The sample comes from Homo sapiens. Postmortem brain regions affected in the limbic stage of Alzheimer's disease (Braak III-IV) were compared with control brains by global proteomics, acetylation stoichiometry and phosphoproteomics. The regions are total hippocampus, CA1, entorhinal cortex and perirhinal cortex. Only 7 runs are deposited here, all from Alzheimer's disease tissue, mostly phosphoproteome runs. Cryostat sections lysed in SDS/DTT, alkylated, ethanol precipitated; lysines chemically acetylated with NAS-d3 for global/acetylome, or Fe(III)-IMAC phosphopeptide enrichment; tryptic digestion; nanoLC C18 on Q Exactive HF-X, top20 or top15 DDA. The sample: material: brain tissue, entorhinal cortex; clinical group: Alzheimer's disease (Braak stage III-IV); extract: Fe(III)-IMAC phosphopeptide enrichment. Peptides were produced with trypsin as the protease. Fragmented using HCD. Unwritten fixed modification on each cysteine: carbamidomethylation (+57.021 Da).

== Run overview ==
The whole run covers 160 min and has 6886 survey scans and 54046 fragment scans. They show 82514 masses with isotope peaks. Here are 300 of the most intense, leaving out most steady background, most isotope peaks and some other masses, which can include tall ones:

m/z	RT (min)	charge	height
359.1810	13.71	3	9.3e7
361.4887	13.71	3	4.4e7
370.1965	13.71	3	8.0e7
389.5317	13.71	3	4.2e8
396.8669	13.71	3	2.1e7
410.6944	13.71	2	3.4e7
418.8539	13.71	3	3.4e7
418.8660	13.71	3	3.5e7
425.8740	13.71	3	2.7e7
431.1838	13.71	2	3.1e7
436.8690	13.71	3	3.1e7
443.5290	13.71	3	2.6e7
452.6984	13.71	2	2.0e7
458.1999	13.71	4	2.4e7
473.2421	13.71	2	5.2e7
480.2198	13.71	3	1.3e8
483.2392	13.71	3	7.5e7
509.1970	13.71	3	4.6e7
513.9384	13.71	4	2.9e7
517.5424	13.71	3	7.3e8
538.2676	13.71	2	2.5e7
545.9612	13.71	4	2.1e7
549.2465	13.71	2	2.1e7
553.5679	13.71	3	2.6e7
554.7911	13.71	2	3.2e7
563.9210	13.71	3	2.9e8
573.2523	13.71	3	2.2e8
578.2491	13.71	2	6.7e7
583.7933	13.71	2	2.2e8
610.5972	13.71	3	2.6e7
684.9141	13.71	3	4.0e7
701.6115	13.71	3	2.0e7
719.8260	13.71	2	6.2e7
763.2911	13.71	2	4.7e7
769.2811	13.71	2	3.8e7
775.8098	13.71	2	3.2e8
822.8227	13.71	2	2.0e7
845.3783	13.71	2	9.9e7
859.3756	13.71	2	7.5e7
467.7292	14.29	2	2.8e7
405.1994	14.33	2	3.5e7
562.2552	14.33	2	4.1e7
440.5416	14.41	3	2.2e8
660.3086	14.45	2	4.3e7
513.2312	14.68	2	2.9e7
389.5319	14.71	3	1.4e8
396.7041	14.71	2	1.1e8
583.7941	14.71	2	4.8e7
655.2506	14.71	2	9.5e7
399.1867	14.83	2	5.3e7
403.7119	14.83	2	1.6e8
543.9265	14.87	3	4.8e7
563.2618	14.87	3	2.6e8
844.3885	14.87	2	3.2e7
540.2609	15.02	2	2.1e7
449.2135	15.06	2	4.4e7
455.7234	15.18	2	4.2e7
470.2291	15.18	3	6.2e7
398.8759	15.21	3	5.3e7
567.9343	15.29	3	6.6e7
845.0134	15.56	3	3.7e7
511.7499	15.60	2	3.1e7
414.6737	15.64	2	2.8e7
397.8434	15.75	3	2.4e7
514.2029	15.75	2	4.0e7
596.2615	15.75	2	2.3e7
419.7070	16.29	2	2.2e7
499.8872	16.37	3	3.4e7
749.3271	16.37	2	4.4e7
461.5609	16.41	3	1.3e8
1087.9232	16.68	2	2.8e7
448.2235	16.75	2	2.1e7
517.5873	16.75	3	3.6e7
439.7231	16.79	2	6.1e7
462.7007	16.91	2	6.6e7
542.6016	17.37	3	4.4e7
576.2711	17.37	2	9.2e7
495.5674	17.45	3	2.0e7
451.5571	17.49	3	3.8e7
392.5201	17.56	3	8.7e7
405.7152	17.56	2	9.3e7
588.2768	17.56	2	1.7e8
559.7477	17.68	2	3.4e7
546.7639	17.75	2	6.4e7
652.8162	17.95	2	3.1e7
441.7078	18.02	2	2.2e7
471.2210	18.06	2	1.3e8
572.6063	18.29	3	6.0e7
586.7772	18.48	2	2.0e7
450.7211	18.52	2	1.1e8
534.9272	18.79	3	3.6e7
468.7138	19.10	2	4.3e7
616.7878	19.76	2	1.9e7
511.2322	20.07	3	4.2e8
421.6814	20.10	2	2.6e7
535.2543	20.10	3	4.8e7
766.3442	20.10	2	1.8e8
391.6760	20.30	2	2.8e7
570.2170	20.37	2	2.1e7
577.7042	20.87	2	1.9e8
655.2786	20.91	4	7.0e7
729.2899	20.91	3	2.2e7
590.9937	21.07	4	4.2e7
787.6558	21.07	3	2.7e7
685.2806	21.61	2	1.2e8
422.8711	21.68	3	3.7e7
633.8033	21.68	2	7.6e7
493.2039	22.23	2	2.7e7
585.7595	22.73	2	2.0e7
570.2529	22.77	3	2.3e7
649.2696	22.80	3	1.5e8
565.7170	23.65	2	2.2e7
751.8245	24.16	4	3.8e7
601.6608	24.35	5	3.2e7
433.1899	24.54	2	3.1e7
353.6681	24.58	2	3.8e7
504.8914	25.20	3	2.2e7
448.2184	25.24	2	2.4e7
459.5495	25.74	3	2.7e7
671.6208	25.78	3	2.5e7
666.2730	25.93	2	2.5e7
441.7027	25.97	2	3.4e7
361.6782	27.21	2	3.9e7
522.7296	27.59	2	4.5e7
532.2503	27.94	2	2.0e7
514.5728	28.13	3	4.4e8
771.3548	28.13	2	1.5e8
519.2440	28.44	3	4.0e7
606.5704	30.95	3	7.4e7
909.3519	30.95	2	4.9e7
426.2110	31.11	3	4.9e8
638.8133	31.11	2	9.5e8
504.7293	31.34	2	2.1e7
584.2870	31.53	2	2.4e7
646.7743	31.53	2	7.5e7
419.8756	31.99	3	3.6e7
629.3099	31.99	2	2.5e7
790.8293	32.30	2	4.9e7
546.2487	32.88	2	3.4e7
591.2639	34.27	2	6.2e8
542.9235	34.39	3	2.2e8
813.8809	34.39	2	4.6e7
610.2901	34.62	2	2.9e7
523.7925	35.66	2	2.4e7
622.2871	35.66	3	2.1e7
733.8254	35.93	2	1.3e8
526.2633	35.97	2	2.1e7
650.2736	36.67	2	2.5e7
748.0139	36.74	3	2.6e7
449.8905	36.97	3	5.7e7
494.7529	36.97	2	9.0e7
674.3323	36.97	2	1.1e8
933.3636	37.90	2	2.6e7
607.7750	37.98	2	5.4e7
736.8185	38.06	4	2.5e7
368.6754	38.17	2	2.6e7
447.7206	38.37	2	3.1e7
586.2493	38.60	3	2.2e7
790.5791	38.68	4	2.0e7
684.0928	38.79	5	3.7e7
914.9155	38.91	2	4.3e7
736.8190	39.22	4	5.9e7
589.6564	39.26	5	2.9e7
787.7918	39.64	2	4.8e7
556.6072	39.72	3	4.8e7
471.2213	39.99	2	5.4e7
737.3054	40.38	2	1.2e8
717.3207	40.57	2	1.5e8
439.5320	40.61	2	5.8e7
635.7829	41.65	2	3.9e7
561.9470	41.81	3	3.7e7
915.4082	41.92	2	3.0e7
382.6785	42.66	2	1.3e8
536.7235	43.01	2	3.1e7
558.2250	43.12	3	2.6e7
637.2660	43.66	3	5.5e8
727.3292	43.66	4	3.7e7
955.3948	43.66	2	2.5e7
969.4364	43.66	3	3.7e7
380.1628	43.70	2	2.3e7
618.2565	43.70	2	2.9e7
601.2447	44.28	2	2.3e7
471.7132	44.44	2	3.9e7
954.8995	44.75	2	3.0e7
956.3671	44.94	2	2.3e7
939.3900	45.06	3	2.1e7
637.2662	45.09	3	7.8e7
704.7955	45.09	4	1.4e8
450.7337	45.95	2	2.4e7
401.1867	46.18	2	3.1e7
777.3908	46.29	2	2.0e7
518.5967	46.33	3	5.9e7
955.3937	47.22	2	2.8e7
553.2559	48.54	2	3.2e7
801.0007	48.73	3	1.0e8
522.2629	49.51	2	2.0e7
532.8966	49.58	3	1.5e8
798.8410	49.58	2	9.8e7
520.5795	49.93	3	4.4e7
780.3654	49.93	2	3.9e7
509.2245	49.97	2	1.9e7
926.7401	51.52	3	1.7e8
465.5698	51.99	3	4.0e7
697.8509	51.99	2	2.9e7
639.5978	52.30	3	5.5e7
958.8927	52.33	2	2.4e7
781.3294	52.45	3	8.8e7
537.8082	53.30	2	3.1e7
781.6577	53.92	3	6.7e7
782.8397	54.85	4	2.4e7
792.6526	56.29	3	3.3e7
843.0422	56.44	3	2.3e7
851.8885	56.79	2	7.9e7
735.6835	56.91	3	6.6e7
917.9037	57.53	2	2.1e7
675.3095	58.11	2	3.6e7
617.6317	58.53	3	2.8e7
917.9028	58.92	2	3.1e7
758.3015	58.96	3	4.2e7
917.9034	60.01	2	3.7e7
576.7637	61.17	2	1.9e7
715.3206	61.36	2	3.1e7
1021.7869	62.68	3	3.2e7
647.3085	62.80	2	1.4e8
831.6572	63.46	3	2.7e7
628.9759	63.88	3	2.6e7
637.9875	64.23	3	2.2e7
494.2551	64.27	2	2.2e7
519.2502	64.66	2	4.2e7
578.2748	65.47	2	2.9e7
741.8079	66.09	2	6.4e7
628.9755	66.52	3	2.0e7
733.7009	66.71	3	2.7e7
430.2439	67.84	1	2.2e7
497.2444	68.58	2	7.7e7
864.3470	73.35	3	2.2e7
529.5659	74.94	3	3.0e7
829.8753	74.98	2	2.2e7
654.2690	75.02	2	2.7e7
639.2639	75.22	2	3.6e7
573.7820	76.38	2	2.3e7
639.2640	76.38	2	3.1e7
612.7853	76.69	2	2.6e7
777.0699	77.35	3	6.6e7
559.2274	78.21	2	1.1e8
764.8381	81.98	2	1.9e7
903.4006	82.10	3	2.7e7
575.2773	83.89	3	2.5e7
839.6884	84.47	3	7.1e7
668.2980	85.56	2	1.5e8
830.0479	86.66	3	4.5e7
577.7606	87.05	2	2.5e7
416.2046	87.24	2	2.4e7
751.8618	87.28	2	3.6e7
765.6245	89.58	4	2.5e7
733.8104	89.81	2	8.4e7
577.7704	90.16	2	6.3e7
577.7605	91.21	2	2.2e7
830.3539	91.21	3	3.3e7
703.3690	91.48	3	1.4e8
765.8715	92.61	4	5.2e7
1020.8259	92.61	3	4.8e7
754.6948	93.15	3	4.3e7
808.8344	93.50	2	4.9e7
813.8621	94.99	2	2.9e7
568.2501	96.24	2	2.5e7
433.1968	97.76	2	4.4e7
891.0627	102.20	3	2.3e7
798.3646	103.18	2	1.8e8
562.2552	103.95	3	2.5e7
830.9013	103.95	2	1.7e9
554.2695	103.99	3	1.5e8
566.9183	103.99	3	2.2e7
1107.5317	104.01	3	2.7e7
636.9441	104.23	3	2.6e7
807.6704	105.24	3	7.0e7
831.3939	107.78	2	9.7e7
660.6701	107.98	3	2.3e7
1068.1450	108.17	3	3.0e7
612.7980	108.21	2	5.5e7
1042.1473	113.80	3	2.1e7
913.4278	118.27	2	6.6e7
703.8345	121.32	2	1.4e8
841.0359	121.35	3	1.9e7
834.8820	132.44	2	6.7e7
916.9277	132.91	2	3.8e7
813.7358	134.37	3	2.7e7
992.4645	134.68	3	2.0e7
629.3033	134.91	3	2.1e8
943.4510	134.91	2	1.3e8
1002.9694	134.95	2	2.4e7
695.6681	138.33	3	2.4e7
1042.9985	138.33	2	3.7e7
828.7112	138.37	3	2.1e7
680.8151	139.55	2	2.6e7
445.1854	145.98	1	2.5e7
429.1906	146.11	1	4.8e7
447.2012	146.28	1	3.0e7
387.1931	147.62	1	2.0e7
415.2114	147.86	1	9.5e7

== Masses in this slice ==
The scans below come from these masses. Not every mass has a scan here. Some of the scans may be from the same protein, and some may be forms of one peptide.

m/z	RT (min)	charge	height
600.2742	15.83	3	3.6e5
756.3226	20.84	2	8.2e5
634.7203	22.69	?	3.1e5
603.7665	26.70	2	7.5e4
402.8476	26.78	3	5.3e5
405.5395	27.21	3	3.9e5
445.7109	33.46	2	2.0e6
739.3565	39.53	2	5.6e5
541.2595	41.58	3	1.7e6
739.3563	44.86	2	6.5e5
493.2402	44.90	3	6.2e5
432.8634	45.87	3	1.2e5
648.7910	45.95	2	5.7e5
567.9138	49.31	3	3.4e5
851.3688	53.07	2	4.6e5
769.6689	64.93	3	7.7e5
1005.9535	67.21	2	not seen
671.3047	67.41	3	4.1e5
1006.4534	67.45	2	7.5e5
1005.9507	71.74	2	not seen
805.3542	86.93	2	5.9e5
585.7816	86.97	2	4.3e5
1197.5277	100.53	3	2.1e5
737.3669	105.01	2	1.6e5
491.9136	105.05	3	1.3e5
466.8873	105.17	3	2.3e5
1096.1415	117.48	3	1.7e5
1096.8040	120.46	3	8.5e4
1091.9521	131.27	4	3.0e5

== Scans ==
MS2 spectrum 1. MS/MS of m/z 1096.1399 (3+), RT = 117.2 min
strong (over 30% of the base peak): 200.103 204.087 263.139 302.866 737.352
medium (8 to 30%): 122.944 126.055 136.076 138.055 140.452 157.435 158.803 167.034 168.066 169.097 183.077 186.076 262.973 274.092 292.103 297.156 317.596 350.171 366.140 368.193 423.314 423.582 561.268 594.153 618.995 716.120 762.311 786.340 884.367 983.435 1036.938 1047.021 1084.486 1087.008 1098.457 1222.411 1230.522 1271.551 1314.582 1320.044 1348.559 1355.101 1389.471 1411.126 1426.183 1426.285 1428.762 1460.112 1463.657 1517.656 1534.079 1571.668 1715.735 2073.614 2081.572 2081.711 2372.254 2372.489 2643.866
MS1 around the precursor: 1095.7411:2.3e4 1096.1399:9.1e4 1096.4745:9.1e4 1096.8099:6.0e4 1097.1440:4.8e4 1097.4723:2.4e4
Best hit: AQPAPPELNSESEDYSPSSSETVRS[+79.9663]PNSPF (0.90)
Source protein: Serine/threonine-protein kinase DCLK1 (DCLK1, O15075)
Ion assignments: 263.139 [y2] | 200.103 [b2] | 737.352 [y14-H3PO4^2] | 368.193 [b4] | 1411.126 [y26-H3PO4^2] | 1460.112 [y26^2] | 884.367 [y7] | 786.340 [y14^2] | 183.077 [b2-NH3] | 1571.668 [y14] | 983.435 [y8] | 1715.735 [b16] | 169.097 [int(PA)] | 1314.582 [b25-H3PO4^2] | 1084.486 [y9] | 297.156 [b3] | 1463.657 [b28-H3PO4^2] | 561.268 [y5] | 350.171 [y3] | 136.076 [Imm-Y]

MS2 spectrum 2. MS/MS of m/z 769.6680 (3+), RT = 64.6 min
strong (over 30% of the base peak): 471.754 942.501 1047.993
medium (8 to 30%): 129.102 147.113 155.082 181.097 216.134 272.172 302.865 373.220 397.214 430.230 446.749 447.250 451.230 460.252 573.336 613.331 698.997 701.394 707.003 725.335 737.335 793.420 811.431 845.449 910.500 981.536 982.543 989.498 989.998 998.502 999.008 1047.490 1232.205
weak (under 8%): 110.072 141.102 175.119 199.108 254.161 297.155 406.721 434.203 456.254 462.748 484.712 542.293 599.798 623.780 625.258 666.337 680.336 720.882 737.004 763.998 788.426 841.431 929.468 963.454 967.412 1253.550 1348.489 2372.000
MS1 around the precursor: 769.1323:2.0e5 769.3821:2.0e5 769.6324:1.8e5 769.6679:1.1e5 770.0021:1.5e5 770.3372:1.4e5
Best hit: SKSPAS[+79.9663]T[+79.9663]SSVN[+0.9840]GTPGSQLSTPR (0.80)
Source protein: Serine/threonine-protein kinase DCLK1 (DCLK1, O15075), if the peptide is right
Ion assignments: 471.754 [y9^2] | 942.501 [y9] | 430.230 [int(QLST)] | 460.252 [y4] | 216.134 [b2] | 845.449 [y8] | 573.336 [y5] | 373.220 [y3] | 272.172 [y2] | 701.394 [y6] | 763.998 [precursor-NH3^3] | 737.004 [precursor-H3PO4^3] | 175.119 [y1] | 254.161 [y2-H2O] | 788.426 [y7] | 199.108 [b2-NH3] | 462.748 [y9-H2O^2]

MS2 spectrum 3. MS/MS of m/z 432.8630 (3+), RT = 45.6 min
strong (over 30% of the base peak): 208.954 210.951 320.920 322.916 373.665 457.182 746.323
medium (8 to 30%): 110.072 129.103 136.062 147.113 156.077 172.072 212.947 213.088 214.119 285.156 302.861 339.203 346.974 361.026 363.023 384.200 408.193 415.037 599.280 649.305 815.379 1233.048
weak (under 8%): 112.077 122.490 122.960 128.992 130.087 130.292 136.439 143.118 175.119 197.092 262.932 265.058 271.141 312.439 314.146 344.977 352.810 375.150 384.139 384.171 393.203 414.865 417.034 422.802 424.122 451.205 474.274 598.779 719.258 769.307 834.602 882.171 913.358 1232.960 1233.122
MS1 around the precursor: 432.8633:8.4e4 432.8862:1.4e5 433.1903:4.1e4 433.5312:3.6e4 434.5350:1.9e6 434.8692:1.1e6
Best hit: VNGLPS[+79.9663]PTHSAH (0.98)
Source protein: Serine/threonine-protein kinase DCLK1 (DCLK1, O15075)
Ion assignments: 457.182 [y8^2] | 408.193 [y8-H3PO4^2] | 110.072 [Imm-H] | 815.379 [y8-H3PO4] | 156.077 [y1] | 649.305 [y6] | 214.119 [b2] | 913.358 [y8] | 314.146 [y3] | 271.141 [b3] | 451.205 [y4] | 197.092 [b2-NH3]

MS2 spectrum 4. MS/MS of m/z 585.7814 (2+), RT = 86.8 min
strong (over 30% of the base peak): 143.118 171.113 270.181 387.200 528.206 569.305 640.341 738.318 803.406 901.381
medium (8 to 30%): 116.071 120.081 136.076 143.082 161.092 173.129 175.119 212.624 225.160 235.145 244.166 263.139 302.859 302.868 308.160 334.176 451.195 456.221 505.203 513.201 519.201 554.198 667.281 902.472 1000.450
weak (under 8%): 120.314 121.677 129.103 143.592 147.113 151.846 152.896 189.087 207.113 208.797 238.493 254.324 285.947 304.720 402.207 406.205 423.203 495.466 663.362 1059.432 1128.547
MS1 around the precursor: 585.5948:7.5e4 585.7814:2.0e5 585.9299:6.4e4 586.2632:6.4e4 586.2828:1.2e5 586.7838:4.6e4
Best hit: GIVYAIS[+79.9663]PDR (0.99)
Source protein: Serine/threonine-protein kinase DCLK1 (DCLK1, O15075)
Ion assignments: 803.406 [y7-H3PO4] | 171.113 [b2] | 143.118 [a2] | 640.341 [y6-H3PO4] | 569.305 [y5-H3PO4] | 270.181 [b3] | 738.318 [y6] | 901.381 [y7] | 387.200 [y3] | 136.076 [Imm-Y] | 235.145 [int(VY-CO)] | 175.119 [y1] | 902.472 [y8-H3PO4] | 263.139 [int(VY)] | 451.195 [y7^2] | 554.198 [y4] | 667.281 [y5] | 456.221 [y4-H3PO4] | 334.176 [int(VYA)] | 1000.450 [y8] | 402.207 [y7-H3PO4^2]

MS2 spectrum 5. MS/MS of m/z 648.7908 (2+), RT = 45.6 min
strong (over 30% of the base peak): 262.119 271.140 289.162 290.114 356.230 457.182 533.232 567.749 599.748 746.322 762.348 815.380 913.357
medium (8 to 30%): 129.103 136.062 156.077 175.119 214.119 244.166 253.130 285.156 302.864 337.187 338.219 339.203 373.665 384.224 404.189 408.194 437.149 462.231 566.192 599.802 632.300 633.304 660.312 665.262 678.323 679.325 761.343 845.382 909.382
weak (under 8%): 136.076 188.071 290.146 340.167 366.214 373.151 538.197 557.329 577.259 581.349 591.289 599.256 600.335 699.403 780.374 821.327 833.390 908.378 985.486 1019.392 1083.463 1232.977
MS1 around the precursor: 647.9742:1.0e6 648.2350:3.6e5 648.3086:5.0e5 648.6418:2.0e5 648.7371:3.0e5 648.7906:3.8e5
Best hit: VNGLPSPTHS[+79.9663]AH (0.40); else VNGLPS[+79.9663]PTHSAH (0.20); else VNGLPSPT[+79.9663]HSAH (0.15)
These differ only in where the modification sits.
Source protein: Serine/threonine-protein kinase DCLK1 (DCLK1, O15075), if the peptide is right
Ion assignments, assuming the first: 271.140 [b3] | 815.380 [y8-H3PO4] | 913.357 [y8] | 457.182 [y8^2] | 533.232 [y10-H2O^2] | 356.230 [a4] | 408.194 [y8-H3PO4^2] | 214.119 [b2] | 384.224 [b4] | 156.077 [y1] | 599.802 [precursor-H3PO4^2] | 285.156 [int(NGL)] | 253.130 [b3-H2O] | 985.486 [y10-H3PO4] | 599.256 [y11^2] | 366.214 [b4-H2O] | 1083.463 [y10]

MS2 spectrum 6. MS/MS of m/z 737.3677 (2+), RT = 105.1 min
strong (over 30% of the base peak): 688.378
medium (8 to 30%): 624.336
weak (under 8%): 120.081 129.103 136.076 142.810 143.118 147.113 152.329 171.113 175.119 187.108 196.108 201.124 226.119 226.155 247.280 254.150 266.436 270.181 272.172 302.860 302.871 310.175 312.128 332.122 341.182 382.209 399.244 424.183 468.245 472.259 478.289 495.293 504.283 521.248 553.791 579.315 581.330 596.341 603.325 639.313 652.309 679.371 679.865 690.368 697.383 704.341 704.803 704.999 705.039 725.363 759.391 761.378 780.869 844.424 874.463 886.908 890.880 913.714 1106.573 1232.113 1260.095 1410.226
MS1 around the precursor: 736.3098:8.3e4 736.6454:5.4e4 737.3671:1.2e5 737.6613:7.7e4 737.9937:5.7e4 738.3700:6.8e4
Against scan 4, this peptide measures about 303.17 Da heavier. Shared peaks include that scan's b2, b3 and y1. Moved by the same mass: that scan's y3 to 690.368 (y5 here).
Best hit: GIVYAIS[+79.9663]PDRFR (0.99)
Source protein: Serine/threonine-protein kinase DCLK1 (DCLK1, O15075)
Ion assignments: 688.378 [precursor-H3PO4^2] | 553.791 [y9-H3PO4^2] | 270.181 [b3] | 603.325 [y10-H3PO4^2] | 120.081 [Imm-F] | 478.289 [y3] | 521.248 [y8^2] | 175.119 [y1] | 1106.573 [y9-H3PO4] | 472.259 [y8-H3PO4^2] | 690.368 [y5] | 171.113 [b2] | 652.309 [y10^2] | 136.076 [Imm-Y] | 759.391 [y6-H3PO4] | 143.118 [a2] | 504.283 [b5]

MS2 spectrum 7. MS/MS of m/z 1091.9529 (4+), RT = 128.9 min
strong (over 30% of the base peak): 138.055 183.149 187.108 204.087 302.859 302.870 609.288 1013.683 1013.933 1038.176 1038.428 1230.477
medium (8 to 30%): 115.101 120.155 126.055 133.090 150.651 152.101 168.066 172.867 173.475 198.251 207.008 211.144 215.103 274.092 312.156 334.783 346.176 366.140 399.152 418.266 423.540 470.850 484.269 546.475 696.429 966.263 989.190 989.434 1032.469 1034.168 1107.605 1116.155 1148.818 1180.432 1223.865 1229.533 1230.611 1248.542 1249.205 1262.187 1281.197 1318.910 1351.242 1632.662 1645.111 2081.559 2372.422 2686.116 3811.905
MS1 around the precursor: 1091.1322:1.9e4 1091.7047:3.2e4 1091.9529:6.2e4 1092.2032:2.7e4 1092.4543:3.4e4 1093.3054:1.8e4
Best hit: no reliable match

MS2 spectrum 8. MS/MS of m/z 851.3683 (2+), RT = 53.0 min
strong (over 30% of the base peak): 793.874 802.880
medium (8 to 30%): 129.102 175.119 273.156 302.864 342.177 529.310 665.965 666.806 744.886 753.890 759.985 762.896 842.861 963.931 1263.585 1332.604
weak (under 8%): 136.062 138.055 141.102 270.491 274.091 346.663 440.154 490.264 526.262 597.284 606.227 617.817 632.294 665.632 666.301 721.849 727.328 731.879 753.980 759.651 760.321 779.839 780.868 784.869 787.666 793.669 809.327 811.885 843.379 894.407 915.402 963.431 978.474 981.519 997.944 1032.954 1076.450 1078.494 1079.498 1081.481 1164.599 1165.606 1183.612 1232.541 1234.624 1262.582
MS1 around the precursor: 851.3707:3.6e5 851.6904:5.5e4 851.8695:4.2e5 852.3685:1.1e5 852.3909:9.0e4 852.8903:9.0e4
Best hit: SGKS[+79.9663]PSPSPTS[+79.9663]PGSLR (0.80); else SGKS[+79.9663]PSPSPT[+79.9663]SPGSLR (0.05)
These differ only in where the modification sits.
Source protein: Serine/threonine-protein kinase DCLK1 (DCLK1, O15075)
Ion assignments, assuming the first: 529.310 [y5] | 342.177 [b4-H3PO4] | 175.119 [y1] | 273.156 [b3] | 1079.498 [y10 M+1] | 1078.494 [y10] | 440.154 [b4] | 1262.582 [y12] | 666.301 [y13-H3PO4^2] | 894.407 [y8] | 606.227 [b6-H2O] | 963.431 [y9-H2O] | 526.262 [b6-H3PO4] | 1164.599 [y12-H3PO4]

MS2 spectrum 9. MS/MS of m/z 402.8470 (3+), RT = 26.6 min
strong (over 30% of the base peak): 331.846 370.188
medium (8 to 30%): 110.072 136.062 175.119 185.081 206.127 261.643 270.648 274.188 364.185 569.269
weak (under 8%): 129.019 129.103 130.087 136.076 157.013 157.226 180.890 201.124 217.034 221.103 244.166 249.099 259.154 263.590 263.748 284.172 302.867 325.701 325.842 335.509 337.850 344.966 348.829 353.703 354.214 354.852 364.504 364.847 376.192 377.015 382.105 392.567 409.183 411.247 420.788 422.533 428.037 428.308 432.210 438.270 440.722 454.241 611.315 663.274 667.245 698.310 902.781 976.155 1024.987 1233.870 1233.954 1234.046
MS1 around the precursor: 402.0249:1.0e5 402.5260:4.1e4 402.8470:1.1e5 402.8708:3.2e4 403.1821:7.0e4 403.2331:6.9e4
Best hit: DLRS[+79.9663]DEHVR (0.99)
Source protein: Rho-related GTP-binding protein RhoB (RHOB, P62745)
Ion assignments: 370.188 [precursor-H3PO4^3] | 261.643 [y4-H2O^2] | 569.269 [b5-H3PO4] | 270.648 [y4^2] | 274.188 [y2] | 206.127 [y3^2] | 110.072 [Imm-H] | 175.119 [y1] | 454.241 [b4-H3PO4] | 411.247 [y3] | 201.124 [a2] | 698.310 [b6-H3PO4] | 440.722 [y7-H3PO4^2] | 364.504 [y8^3] | 667.245 [b5]

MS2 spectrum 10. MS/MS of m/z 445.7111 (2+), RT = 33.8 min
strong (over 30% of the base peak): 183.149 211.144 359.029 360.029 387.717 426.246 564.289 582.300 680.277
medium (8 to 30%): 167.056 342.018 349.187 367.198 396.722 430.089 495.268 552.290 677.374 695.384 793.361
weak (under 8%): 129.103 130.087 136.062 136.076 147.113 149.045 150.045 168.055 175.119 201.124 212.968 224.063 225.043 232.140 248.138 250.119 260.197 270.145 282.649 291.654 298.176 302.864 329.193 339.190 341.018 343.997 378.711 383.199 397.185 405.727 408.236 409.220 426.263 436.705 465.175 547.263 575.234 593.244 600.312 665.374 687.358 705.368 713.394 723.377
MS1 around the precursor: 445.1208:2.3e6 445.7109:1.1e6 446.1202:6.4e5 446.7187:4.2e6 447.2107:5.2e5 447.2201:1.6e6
Best hit: PLSS[+79.9663]PPGR (0.99)
Source protein: Adhesion G protein-coupled receptor L1 (ADGRL1, O94910)
Ion assignments: 183.149 [a2] | 426.246 [y4] | 582.300 [y6-H3PO4] | 211.144 [b2] | 680.277 [y6] | 793.361 [y7] | 367.198 [b4-H3PO4] | 695.384 [y7-H3PO4] | 495.268 [y5-H3PO4] | 396.722 [precursor-H3PO4^2] | 298.176 [b3] | 436.705 [precursor-H2O^2] | 248.138 [y5-H3PO4^2] | 329.193 [y3] | 397.185 [y7^2] | 593.244 [y5] | 175.119 [y1] | 465.175 [b4] | 291.654 [y6-H3PO4^2] | 408.236 [y4-H2O] | 409.220 [y4-NH3] | 575.234 [y5-H2O] | 232.140 [y2] | 201.124 [int(LS)]

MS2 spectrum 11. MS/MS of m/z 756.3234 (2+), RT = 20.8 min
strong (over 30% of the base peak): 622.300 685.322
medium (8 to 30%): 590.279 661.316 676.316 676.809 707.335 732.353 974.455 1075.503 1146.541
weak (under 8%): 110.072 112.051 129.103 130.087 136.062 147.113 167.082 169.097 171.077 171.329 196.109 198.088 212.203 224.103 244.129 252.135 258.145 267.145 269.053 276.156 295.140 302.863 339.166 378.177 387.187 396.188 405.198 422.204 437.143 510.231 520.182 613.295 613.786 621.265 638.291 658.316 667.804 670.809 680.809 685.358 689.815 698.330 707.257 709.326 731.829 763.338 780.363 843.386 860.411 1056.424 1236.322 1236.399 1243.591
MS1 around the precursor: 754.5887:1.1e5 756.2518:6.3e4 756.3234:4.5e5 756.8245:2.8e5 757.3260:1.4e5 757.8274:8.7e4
Best hit: TS[+79.9663]PATNQAAGQEEK (0.95); else T[+79.9663]SPATNQAAGQEEK (0.05)
These differ only in where the modification sits.
Source protein: Purkinje cell protein 4-like protein 1 (PCP4L1, A6NKN8)
Ion assignments, assuming the first: 622.300 [y12^2] | 1075.503 [y10] | 974.455 [y9] | 707.335 [precursor-H3PO4^2] | 661.316 [y6] | 590.279 [y5] | 732.353 [y7] | 1146.541 [y11] | 613.295 [y12-H2O^2] | 147.113 [y1] | 860.411 [y8] | 129.103 [y1-H2O] | 405.198 [y3] | 276.156 [y2] | 1243.591 [y12] | 269.053 [b2] | 339.166 [b4-H3PO4] | 437.143 [b4] | 171.077 [b2-H3PO4] | 258.145 [y2-H2O] | 387.187 [y3-H2O] | 169.097 [int(PA)] | 613.786 [y12-NH3^2] | 130.087 [y1-NH3] | 843.386 [y8-NH3] | 520.182 [b5-H2O]

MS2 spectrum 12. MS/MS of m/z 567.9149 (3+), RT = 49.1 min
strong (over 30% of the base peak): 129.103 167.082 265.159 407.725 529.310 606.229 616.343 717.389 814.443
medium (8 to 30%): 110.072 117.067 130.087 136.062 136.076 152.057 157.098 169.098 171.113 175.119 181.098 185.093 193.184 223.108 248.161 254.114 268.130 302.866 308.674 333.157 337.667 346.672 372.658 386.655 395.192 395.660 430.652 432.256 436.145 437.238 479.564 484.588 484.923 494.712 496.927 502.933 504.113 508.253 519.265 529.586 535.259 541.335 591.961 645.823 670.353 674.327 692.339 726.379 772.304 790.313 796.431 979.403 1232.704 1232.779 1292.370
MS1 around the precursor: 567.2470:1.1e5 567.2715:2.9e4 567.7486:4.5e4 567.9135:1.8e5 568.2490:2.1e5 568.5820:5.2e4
Best hit: SGKS[+79.9663]PS[+79.9663]PSPTSPGSLR (0.50); else S[+79.9663]GKSPS[+79.9663]PSPTSPGSLR (0.15); else S[+79.9663]GKS[+79.9663]PSPSPTSPGSLR (0.15)
These differ only in where the modification sits.
Source protein: Serine/threonine-protein kinase DCLK1 (DCLK1, O15075), if the peptide is right
Ion assignments, assuming the first: 529.310 [y5] | 407.725 [y8^2] | 814.443 [y8] | 616.343 [y6] | 265.159 [y5^2] | 717.389 [y7] | 606.229 [b6-H3PO4] | 167.082 [int(PS-H2O)] | 185.093 [int(PS)] | 432.256 [y4] | 535.259 [precursor-H3PO4^3] | 175.119 [y1] | 157.098 [int(PS-CO)] | 790.313 [b8-H3PO4] | 308.674 [y6^2] | 395.660 [b8-H3PO4^2] | 796.431 [y8-H2O] | 494.712 [b10-H3PO4^2] | 117.067 [a2]

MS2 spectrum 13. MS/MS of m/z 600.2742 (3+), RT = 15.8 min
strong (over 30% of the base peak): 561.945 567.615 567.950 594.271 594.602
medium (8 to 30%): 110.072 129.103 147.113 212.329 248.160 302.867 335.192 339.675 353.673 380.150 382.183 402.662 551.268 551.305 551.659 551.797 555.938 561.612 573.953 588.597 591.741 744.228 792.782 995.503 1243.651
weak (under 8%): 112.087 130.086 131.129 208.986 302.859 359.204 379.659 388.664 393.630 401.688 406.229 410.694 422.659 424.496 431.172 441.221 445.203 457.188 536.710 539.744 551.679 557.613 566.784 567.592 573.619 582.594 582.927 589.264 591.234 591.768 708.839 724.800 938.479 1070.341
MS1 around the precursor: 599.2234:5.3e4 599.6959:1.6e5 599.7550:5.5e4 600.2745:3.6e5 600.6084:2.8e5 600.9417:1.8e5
Best hit: QRSS[+79.9663]QHGGSSTSLASTK (0.55); else QRS[+79.9663]SQHGGSSTSLASTK (0.40)
These differ only in where the modification sits.
Source protein: Serine/threonine-protein kinase DCLK1 (DCLK1, O15075)
Ion assignments, assuming the first: 594.602 [precursor-NH3^3] | 567.950 [precursor-H3PO4^3 M+1] | 567.615 [precursor-H3PO4^3] | 594.271 [precursor-H2O^3] | 129.103 [y1-H2O] | 995.503 [y11] | 147.113 [y1] | 110.072 [Imm-H] | 353.673 [b6-H3PO4^2] | 335.192 [y3] | 382.183 [b7-H3PO4^2] | 248.160 [y2] | 402.662 [b6^2] | 422.659 [b7-NH3^2] | 938.479 [y10] | 112.087 [Imm-R-NH3] | 130.086 [y1-NH3] | 431.172 [b7^2] | 708.839 [y15-H3PO4^2] | 441.221 [b4-H3PO4] | 591.768 [b12-H3PO4^2] | 410.694 [b8-H3PO4^2] | 406.229 [y4] | 566.784 [y12^2]

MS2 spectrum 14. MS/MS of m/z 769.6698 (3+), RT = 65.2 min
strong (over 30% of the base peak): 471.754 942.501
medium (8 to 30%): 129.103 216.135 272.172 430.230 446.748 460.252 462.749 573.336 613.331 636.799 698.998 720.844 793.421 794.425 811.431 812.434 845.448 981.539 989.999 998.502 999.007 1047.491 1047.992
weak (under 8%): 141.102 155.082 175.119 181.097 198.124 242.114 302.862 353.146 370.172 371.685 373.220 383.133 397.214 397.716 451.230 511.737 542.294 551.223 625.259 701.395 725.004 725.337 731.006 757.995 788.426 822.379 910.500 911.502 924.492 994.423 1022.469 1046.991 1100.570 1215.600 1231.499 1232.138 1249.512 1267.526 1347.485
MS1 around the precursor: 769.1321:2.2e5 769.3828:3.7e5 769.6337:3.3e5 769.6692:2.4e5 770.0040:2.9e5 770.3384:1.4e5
Best hit: SKS[+79.9663]PASTS[+79.9663]SVN[+0.9840]GTPGSQLSTPR (0.90)
Source protein: Serine/threonine-protein kinase DCLK1 (DCLK1, O15075)
Ion assignments: 471.754 [y9^2] | 942.501 [y9] | 460.252 [y4] | 845.448 [y8] | 462.749 [y9-H2O^2] | 216.135 [b2] | 430.230 [int(QLST)] | 573.336 [y5] | 272.172 [y2] | 373.220 [y3] | 788.426 [y7] | 155.082 [int(PG)] | 701.395 [y6] | 924.492 [y9-H2O] | 1347.485 [b13-H2O] | 175.119 [y1] | 551.223 [b5] | 994.423 [b10-H3PO4] | 242.114 [int(PGS)] | 198.124 [b2-H2O] | 383.133 [b3] | 1100.570 [y11] | 1215.600 [y12] | 1267.526 [b13-H3PO4] | 370.172 [int(PGSQ)]

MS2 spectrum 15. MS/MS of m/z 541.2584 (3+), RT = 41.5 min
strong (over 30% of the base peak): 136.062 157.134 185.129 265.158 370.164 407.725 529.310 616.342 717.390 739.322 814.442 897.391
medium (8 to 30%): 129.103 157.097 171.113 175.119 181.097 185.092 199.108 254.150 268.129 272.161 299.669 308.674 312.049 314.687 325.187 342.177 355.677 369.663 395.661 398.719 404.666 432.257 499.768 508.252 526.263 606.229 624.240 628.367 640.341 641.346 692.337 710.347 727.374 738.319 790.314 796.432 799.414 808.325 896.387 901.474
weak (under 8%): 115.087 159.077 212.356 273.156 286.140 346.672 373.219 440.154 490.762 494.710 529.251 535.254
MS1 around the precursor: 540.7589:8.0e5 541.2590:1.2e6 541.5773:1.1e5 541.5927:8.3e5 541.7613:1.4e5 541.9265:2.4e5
Best hit: SGKS[+79.9663]PSPSPTSPGSLR (0.95)
Source protein: Serine/threonine-protein kinase DCLK1 (DCLK1, O15075)
Ion assignments: 529.310 [y5] | 407.725 [y8^2] | 814.442 [y8] | 616.342 [y6] | 717.390 [y7] | 265.158 [y5^2] | 710.347 [b8-H3PO4] | 790.314 [b8-H2O] | 606.229 [b6-H2O] | 432.257 [y4] | 185.092 [int(PS)] | 526.263 [b6-H3PO4] | 624.240 [b6] | 808.325 [b8] | 157.097 [int(PS-CO)] | 268.129 [int(SPT-H2O)] | 171.113 [int(PT-CO)] | 395.661 [b8-H2O^2] | 404.666 [b8^2] | 199.108 [int(PT)] | 355.677 [b8-H3PO4^2] | 308.674 [y6^2] | 796.432 [y8-H2O] | 398.719 [y8-H2O^2] | 901.474 [y9] | 175.119 [y1] | 499.768 [y10^2] | 181.097 [int(PT-H2O)] | 342.177 [b4-H3PO4] | 299.669 [y6-H2O^2] | 273.156 [b3] | 490.762 [y10-H2O^2] | 286.140 [int(SPT)] | 494.710 [b10-H2O^2] | 440.154 [b4] | 535.254 [precursor-H2O^3]

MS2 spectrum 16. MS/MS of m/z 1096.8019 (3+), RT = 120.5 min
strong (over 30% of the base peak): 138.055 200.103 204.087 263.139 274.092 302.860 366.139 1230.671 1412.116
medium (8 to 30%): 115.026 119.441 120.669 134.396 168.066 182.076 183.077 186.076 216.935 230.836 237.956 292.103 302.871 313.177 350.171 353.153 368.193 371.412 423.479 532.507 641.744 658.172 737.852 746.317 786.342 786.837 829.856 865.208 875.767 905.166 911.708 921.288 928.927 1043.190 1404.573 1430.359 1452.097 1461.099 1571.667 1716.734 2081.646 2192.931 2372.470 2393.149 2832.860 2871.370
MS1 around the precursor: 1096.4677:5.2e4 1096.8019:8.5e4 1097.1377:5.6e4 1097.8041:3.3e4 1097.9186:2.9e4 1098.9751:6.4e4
Best hit: AQPAPPELN[+0.9840]SESEDYSPS[+79.9663]SSETVRSPNSPF via the M+1 peak (0.30); else AQPAPPELNSESEDYSPSSSETVRS[+79.9663]PNSPF via the M+2 peak (0.25)
Source protein: Serine/threonine-protein kinase DCLK1 (DCLK1, O15075), if the peptide is right
Ion assignments, assuming the first: 263.139 [y2] | 200.103 [b2] | 368.193 [b4] | 786.837 [y14^2 M+1] | 1461.099 [b27-NH3^2] | 183.077 [b2-NH3] | 786.342 [y14^2] | 350.171 [y3] | 829.856 [y15^2] | 1571.667 [y14] | 1452.097 [y26-NH3^2] | 1716.734 [b16]

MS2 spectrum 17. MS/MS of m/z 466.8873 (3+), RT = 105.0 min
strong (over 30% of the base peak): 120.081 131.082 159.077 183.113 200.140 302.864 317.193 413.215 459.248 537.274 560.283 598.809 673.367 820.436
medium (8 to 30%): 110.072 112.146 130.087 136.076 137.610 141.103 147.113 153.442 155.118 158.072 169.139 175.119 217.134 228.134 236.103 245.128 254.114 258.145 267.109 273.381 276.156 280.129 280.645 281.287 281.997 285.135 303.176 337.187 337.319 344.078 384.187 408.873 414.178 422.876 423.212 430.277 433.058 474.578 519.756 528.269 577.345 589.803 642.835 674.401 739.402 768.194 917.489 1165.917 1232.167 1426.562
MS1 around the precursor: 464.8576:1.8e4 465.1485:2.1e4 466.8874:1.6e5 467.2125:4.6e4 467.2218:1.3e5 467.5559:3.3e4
Best hit: NLS[+79.9663]SPFIFHEK (0.50); else NLSS[+79.9663]PFIFHEK (0.45)
These differ only in where the modification sits.
Source protein: Cationic amino acid transporter 2 (SLC7A2, P52569)
Ion assignments, assuming the first: 200.140 [a2] | 560.283 [y4] | 120.081 [Imm-F] | 459.248 [y7^2] | 413.215 [y3] | 673.367 [y5] | 820.436 [y6] | 537.274 [y9-H3PO4^2] | 228.134 [b2] | 917.489 [y7] | 276.156 [y2] | 280.645 [y4^2] | 285.135 [int(FH)] | 217.134 [int(PF-CO)] | 245.128 [int(PF)] | 258.145 [y2-H2O] | 130.087 [y1-NH3] | 414.178 [int(FHE)] | 110.072 [Imm-H] | 337.187 [y5^2] | 267.109 [int(HE)] | 384.187 [b4-H3PO4] | 147.113 [y1]

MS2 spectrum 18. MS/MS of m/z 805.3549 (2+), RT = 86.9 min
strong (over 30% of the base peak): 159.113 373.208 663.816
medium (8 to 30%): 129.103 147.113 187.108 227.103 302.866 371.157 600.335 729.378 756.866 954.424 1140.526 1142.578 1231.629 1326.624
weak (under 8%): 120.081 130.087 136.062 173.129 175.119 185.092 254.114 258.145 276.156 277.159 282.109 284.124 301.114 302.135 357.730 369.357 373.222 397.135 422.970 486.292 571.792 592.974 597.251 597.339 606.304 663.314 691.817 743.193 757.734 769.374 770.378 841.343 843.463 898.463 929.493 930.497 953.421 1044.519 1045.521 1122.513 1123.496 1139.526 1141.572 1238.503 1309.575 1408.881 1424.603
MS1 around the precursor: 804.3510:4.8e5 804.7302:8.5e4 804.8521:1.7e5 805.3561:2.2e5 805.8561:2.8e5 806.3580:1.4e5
Best hit: SVDS[+79.9663]PDSLENIPEK (0.99)
Source protein: Rho-related GTP-binding protein RhoB (RHOB, P62745)
Ion assignments: 373.208 [y3] | 159.113 [a2] | 187.108 [b2] | 147.113 [y1] | 371.157 [b4-H3PO4] | 129.103 [y1-H2O] | 729.378 [y6] | 227.103 [int(PE)] | 600.335 [y5] | 486.292 [y4] | 663.314 [y12-H3PO4^2] | 302.135 [b3] | 929.493 [y8] | 1141.572 [y10] | 130.087 [y1-NH3] | 1044.519 [y9] | 258.145 [y2-H2O] | 1139.526 [b11-H3PO4] | 276.156 [y2] | 284.124 [b3-H2O]

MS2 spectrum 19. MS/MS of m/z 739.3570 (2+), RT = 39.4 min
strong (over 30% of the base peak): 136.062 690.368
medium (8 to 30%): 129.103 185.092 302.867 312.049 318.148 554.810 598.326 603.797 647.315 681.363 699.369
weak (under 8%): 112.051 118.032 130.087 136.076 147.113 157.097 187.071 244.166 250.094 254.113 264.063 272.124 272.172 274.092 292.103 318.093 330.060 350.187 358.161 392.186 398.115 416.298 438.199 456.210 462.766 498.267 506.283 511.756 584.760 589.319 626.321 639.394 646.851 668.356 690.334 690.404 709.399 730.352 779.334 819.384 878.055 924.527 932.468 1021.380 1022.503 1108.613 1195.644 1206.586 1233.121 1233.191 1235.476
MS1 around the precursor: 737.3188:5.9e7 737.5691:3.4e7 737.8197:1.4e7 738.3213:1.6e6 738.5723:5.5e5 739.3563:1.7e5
Best hit: SPSPSPTSPGS[+79.9663]LRK (0.55); else SPSPSPTS[+79.9663]PGSLRK (0.35); else SPSPSPT[+79.9663]SPGSLRK (0.05)
These differ only in where the modification sits.
Source protein: Serine/threonine-protein kinase DCLK1 (DCLK1, O15075)
Ion assignments, assuming the first: 690.368 [precursor-H3PO4^2] | 554.810 [y11-H3PO4^2] | 598.326 [y12-H3PO4^2] | 129.103 [y1-H2O] | 185.092 [b2] | 603.797 [y11^2] | 647.315 [y12^2] | 157.097 [a2] | 730.352 [precursor-H2O^2] | 639.394 [y6-H3PO4] | 924.527 [y9-H3PO4] | 462.766 [y9-H3PO4^2] | 147.113 [y1] | 1108.613 [y11-H3PO4] | 1022.503 [y9] | 272.124 [b3] | 438.199 [b5-H2O] | 456.210 [b5] | 646.851 [y13-H3PO4^2] | 254.113 [b3-H2O] | 1206.586 [y11] | 1195.644 [y12-H3PO4] | 511.756 [y9^2] | 506.283 [y10-H3PO4^2] | 130.087 [y1-NH3] | 416.298 [y3]

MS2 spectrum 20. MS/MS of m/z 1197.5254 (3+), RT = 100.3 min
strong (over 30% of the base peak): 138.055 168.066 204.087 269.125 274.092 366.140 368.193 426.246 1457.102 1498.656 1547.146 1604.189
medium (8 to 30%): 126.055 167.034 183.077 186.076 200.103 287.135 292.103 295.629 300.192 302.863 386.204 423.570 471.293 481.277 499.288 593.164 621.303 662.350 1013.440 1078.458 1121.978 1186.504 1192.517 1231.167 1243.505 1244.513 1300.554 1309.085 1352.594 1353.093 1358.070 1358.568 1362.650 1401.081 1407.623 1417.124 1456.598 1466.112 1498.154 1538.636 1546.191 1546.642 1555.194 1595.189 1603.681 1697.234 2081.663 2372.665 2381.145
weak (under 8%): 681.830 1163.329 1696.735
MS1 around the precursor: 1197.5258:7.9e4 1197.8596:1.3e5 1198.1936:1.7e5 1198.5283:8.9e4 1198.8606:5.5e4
Best hit: AQSVLYQSDLDESESCTAEDGATSRPLSS[+79.9663]PPGR (0.70); else AQSVLYQSDLDESESCTAEDGATSRPLS[+79.9663]SPPGR (0.15); else AQSVLYQSDLDESESCTAEDGATS[+79.9663]RPLSSPPGR (0.05)
These differ only in where the modification sits.
Source protein: Adhesion G protein-coupled receptor L1 (ADGRL1, O94910)
Ion assignments, assuming the first: 426.246 [y4] | 368.193 [b4-H2O] | 269.125 [b3-H2O] | 200.103 [b2] | 1401.081 [y26^2] | 287.135 [b3] | 499.288 [b5] | 300.192 [int(SVL)] | 386.204 [b4] | 1362.650 [y13] | 1456.598 [y27-NH3^2] | 481.277 [b5-H2O] | 471.293 [a5] | 1546.642 [y28^2] | 1013.440 [y19^2] | 183.077 [b2-NH3] | 1243.505 [y23^2] | 662.350 [b6] | 681.830 [y13^2]

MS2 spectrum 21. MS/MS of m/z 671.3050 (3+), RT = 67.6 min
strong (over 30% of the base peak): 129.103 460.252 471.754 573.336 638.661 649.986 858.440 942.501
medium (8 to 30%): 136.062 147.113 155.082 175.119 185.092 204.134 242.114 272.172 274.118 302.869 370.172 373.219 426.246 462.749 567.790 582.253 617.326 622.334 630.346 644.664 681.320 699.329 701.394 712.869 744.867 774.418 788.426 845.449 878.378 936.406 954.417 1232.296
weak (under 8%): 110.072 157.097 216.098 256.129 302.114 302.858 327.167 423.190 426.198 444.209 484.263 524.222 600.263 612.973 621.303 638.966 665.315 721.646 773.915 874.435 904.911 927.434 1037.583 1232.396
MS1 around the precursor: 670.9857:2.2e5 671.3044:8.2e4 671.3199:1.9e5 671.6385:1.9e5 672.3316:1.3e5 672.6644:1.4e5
Compared with scan 14, the neutral mass is about 295.09 Da lighter. Recurring here: that scan's y3, y4, y5, y6, y7, y8, y9 and y9^2. Shifted by that mass: scan 14's b5 to 256.129 (b3 here).
Best hit: SPASTS[+79.9663]SVN[+0.9840]GTPGSQLSTPR (0.85)
Source protein: Serine/threonine-protein kinase DCLK1 (DCLK1, O15075)
Ion assignments: 471.754 [y9^2] | 460.252 [y4] | 942.501 [y9] | 573.336 [y5] | 845.449 [y8] | 272.172 [y2] | 462.749 [y9-H2O^2] | 373.219 [y3] | 954.417 [y19-NH3^2] | 175.119 [y1] | 701.394 [y6] | 370.172 [int(PGSQ)] | 788.426 [y7] | 185.092 [b2] | 699.329 [b8-H3PO4] | 242.114 [int(PGS)] | 256.129 [b3] | 426.198 [b5-H2O] | 157.097 [a2] | 444.209 [b5] | 600.263 [b7-H3PO4]

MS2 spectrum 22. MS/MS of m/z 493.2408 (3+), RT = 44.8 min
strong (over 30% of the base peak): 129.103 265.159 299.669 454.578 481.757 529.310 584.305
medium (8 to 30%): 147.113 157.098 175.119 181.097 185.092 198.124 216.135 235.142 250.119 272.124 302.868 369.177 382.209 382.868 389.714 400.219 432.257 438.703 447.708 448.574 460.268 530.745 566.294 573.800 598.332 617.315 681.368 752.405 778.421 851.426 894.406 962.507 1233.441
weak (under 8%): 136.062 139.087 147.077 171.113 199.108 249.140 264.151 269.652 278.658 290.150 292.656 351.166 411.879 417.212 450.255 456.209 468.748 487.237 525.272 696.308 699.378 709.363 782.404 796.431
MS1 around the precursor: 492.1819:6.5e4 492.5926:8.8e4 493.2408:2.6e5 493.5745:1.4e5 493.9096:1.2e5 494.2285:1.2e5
Relative to scan 15, the neutral mass is about 144.05 Da lighter. The peaks in common include scan 15's y1, y4, y5 and y5^2.
Best hit: KSPSPSPTS[+79.9663]PGSLR (0.99)
Source protein: Serine/threonine-protein kinase DCLK1 (DCLK1, O15075)
Ion assignments: 529.310 [y5] | 299.669 [y6-H3PO4^2] | 584.305 [b6] | 265.159 [y5^2] | 566.294 [b6-H2O] | 185.092 [int(SP)] | 432.257 [y4] | 400.219 [b4] | 447.708 [y8^2] | 216.135 [b2] | 369.177 [int(SPSP)] | 382.209 [b4-H2O] | 598.332 [y6-H3PO4] | 198.124 [b2-H2O] | 157.098 [b3^2] | 530.745 [y10-H2O^2] | 894.406 [y8] | 175.119 [y1] | 272.124 [int(SPS)] | 438.703 [y8-H2O^2] | 851.426 [b9-H3PO4] | 796.431 [y8-H3PO4] | 292.656 [b6^2] | 199.108 [b2-NH3] | 487.237 [precursor-H2O^3] | 699.378 [y7-H3PO4] | 696.308 [y6] | 249.140 [b5^2] | 782.404 [b8]

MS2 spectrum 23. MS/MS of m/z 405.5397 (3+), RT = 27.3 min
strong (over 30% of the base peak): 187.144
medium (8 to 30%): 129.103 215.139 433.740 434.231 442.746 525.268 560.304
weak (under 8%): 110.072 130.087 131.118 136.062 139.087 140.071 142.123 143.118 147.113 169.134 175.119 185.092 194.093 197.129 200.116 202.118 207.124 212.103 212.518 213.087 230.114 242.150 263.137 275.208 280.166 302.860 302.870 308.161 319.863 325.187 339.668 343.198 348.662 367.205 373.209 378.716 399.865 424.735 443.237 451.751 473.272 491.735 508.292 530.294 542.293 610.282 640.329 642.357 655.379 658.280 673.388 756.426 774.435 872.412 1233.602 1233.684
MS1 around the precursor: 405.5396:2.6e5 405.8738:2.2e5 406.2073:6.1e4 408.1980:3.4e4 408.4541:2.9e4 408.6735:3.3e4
Best hit: TLQTLSS[+79.9663]EKK (0.65); else TLQTLS[+79.9663]SEKK (0.35)
These differ only in where the modification sits.
Source protein: Serine/threonine-protein kinase DCLK1 (DCLK1, O15075)
Ion assignments, assuming the first: 187.144 [a2] | 215.139 [b2] | 129.103 [y1-H2O] | 560.304 [y5-H3PO4] | 275.208 [y2] | 147.113 [y1] | 230.114 [int(QT)] | 343.198 [b3] | 242.150 [int(LQ)] | 212.103 [int(QT-H2O)] | 130.087 [y1-NH3] | 325.187 [b3-H2O] | 673.388 [y6-H3PO4] | 774.435 [y7-H3PO4] | 473.272 [y4-H3PO4] | 491.735 [y8-H2O^2] | 658.280 [y5] | 399.865 [precursor-NH3^3] | 451.751 [y8-H3PO4^2] | 202.118 [int(QT-CO)] | 197.129 [b2-H2O] | 508.292 [y9-H3PO4^2] | 872.412 [y7]

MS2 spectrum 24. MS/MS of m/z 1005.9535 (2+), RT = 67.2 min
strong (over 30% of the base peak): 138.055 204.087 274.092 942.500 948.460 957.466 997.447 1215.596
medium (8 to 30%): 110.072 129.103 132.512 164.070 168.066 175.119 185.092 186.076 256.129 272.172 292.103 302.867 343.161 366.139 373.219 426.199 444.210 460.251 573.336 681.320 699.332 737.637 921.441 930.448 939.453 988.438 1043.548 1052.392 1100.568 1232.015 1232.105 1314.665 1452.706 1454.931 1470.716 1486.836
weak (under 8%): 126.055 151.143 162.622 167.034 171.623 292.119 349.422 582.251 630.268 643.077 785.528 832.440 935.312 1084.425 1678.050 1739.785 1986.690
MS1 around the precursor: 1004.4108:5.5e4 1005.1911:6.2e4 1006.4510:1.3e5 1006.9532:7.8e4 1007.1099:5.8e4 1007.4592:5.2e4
Relative to scan 21, the neutral mass is about 1.00 Da lighter. Recurring here: that scan's b3, b5, y1, y2, y3, y4, y5 and y9.
Best hit: SPASTSS[+79.9663]VNGTPGSQLSTPR (0.70); else SPASTS[+79.9663]SVNGTPGSQLSTPR (0.20)
These differ only in where the modification sits.
Source protein: Serine/threonine-protein kinase DCLK1 (DCLK1, O15075)
Ion assignments, assuming the first: 942.500 [y9] | 997.447 [precursor-NH3^2] | 1100.568 [y11] | 699.332 [b8-H3PO4] | 272.172 [y2] | 460.251 [y4] | 426.199 [b5-H2O] | 256.129 [b3] | 573.336 [y5] | 444.210 [b5] | 343.161 [b4] | 185.092 [b2] | 373.219 [y3] | 1052.392 [b11-NH3] | 175.119 [y1] | 1043.548 [y10]

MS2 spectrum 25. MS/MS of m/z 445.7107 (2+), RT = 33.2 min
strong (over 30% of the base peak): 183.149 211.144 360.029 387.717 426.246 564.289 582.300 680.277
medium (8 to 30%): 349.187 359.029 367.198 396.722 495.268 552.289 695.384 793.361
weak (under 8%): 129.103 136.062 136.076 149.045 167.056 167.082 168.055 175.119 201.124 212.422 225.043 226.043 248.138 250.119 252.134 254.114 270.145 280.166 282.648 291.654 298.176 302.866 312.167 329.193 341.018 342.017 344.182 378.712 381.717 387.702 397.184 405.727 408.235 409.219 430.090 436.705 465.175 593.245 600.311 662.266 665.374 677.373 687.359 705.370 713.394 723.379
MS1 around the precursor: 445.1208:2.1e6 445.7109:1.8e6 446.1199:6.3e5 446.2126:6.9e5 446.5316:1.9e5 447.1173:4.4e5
The same precursor as scan 10. Shared peaks include scan 10's b4, y1, y3, y4, y5, y6, y7 and y7^2.
Best hit: PLSS[+79.9663]PPGR (0.99)
Source protein: Adhesion G protein-coupled receptor L1 (ADGRL1, O94910)
Ion assignments: 183.149 [a2] | 426.246 [y4] | 582.300 [y6-H3PO4] | 211.144 [b2] | 680.277 [y6] | 793.361 [y7] | 367.198 [b4-H3PO4] | 695.384 [y7-H3PO4] | 495.268 [y5-H3PO4] | 396.722 [precursor-H3PO4^2] | 436.705 [precursor-H2O^2] | 248.138 [y5-H3PO4^2] | 298.176 [b3] | 329.193 [y3] | 593.245 [y5] | 291.654 [y6-H3PO4^2] | 465.175 [b4] | 397.184 [y7^2] | 175.119 [y1] | 408.235 [y4-H2O] | 201.124 [int(LS)] | 409.219 [y4-NH3] | 252.134 [int(PPG)] | 280.166 [b3-H2O] | 312.167 [y3-NH3] | 662.266 [y6-H2O]

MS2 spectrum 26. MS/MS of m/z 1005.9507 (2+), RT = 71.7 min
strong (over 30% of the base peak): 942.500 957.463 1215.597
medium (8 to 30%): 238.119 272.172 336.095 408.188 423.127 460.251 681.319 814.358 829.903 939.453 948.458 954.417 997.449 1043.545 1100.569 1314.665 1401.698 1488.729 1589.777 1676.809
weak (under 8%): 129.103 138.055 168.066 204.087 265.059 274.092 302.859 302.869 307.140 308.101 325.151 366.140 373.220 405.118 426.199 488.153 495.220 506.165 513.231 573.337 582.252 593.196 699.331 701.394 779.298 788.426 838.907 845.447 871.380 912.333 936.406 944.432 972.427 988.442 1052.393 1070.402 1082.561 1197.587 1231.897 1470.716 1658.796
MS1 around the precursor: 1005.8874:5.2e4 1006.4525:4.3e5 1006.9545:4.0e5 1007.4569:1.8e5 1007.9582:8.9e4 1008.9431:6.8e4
Relative to scan 21, this peptide measures about 1.01 Da lighter. The peaks in common include that scan's y2, y3, y4, y5, y6, y7, y8 and y9.
Best hit: S[+79.9663]PASTSSVNGTPGSQLSTPR (0.90)
Source protein: Serine/threonine-protein kinase DCLK1 (DCLK1, O15075)
Ion assignments: 942.500 [y9] | 1100.569 [y11] | 238.119 [b3-H3PO4] | 272.172 [y2] | 336.095 [b3] | 997.449 [precursor-NH3^2] | 460.251 [y4] | 829.903 [y17-NH3^2] | 423.127 [b4] | 1043.545 [y10] | 1052.393 [b11-NH3] | 325.151 [b4-H3PO4] | 573.337 [y5] | 373.220 [y3] | 265.059 [b2] | 701.394 [y6] | 506.165 [b5-H2O] | 699.331 [b8-H3PO4] | 593.196 [b6-H2O] | 1470.716 [y15-NH3] | 1197.587 [y12-NH3] | 788.426 [y7] | 405.118 [b4-H2O] | 513.231 [b6-H3PO4] | 845.447 [y8] | 426.199 [b5-H3PO4] | 1082.561 [y11-H2O] | 1658.796 [y17-NH3] | 308.101 [a3] | 779.298 [b8-H2O]

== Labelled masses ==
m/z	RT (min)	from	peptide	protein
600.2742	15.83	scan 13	QRSS[+79.9663]QHGGSSTSLASTK (site uncertain)	DCLK1
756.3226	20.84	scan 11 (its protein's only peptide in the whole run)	TS[+79.9663]PATNQAAGQEEK (site uncertain)	PCP4L1 (rests on one peptide)
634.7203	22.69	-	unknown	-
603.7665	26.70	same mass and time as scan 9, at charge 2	DLRS[+79.9663]DEHVR	RHOB
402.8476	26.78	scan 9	DLRS[+79.9663]DEHVR	RHOB
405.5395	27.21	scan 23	TLQTLSS[+79.9663]EKK (site uncertain)	DCLK1
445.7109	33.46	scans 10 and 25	PLSS[+79.9663]PPGR	ADGRL1
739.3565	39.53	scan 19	SPSPSPTSPGS[+79.9663]LRK (site uncertain)	DCLK1
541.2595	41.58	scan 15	SGKS[+79.9663]PSPSPTSPGSLR	DCLK1
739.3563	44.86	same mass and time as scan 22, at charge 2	KSPSPSPTS[+79.9663]PGSLR	DCLK1
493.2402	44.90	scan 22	KSPSPSPTS[+79.9663]PGSLR	DCLK1
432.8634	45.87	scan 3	VNGLPS[+79.9663]PTHSAH	DCLK1
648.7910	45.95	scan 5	VNGLPSPTHS[+79.9663]AH (only a guess)	DCLK1, if the peptide is right
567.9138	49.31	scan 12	SGKS[+79.9663]PS[+79.9663]PSPTSPGSLR (uncertain)	DCLK1, if the peptide is right
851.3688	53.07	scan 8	SGKS[+79.9663]PSPSPTS[+79.9663]PGSLR (site uncertain)	DCLK1
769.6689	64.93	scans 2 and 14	SKS[+79.9663]PASTS[+79.9663]SVN[+0.9840]GTPGSQLSTPR	DCLK1
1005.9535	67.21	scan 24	SPASTSS[+79.9663]VNGTPGSQLSTPR (site uncertain)	DCLK1
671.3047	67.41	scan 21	SPASTS[+79.9663]SVN[+0.9840]GTPGSQLSTPR	DCLK1
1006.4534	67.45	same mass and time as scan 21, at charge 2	SPASTS[+79.9663]SVN[+0.9840]GTPGSQLSTPR	DCLK1
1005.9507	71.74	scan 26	S[+79.9663]PASTSSVNGTPGSQLSTPR	DCLK1
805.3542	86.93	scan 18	SVDS[+79.9663]PDSLENIPEK	RHOB
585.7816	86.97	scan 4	GIVYAIS[+79.9663]PDR	DCLK1
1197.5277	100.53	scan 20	AQSVLYQSDLDESESCTAEDGATSRPLSS[+79.9663]PPGR (site uncertain)	ADGRL1
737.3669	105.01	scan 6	GIVYAIS[+79.9663]PDRFR	DCLK1
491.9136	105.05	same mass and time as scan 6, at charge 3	GIVYAIS[+79.9663]PDRFR	DCLK1
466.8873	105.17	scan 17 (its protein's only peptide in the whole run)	NLS[+79.9663]SPFIFHEK (site uncertain)	SLC7A2 (rests on one peptide)
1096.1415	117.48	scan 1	AQPAPPELNSESEDYSPSSSETVRS[+79.9663]PNSPF	DCLK1
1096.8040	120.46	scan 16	AQPAPPELN[+0.9840]SESEDYSPS[+79.9663]SSETVRSPNSPF via the M+1 peak (only a guess)	DCLK1, if the peptide is right
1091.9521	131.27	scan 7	unknown	-

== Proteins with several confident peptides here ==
- Scans 1, 3, 4, 6, 8, 13, 14, 15, 19, 21, 22, 23, 24 and 26: 11 peptides of Serine/threonine-protein kinase DCLK1 (DCLK1, O15075). These scans cover residues 27-38, 46-55, 71-82, 305-360 and 711-740 of its 740 residues. Scans 2, 5, 12 and 16 may belong here too.
- Scans 9 and 18: 2 peptides of Rho-related GTP-binding protein RhoB (RHOB, P62745). These scans cover residues 85-98 and 120-128 of its 196 residues.
- Scans 10, 20 and 25: 2 peptides of Adhesion G protein-coupled receptor L1 (ADGRL1, O94910). These scans cover residues 1349-1381 of its 1474 residues.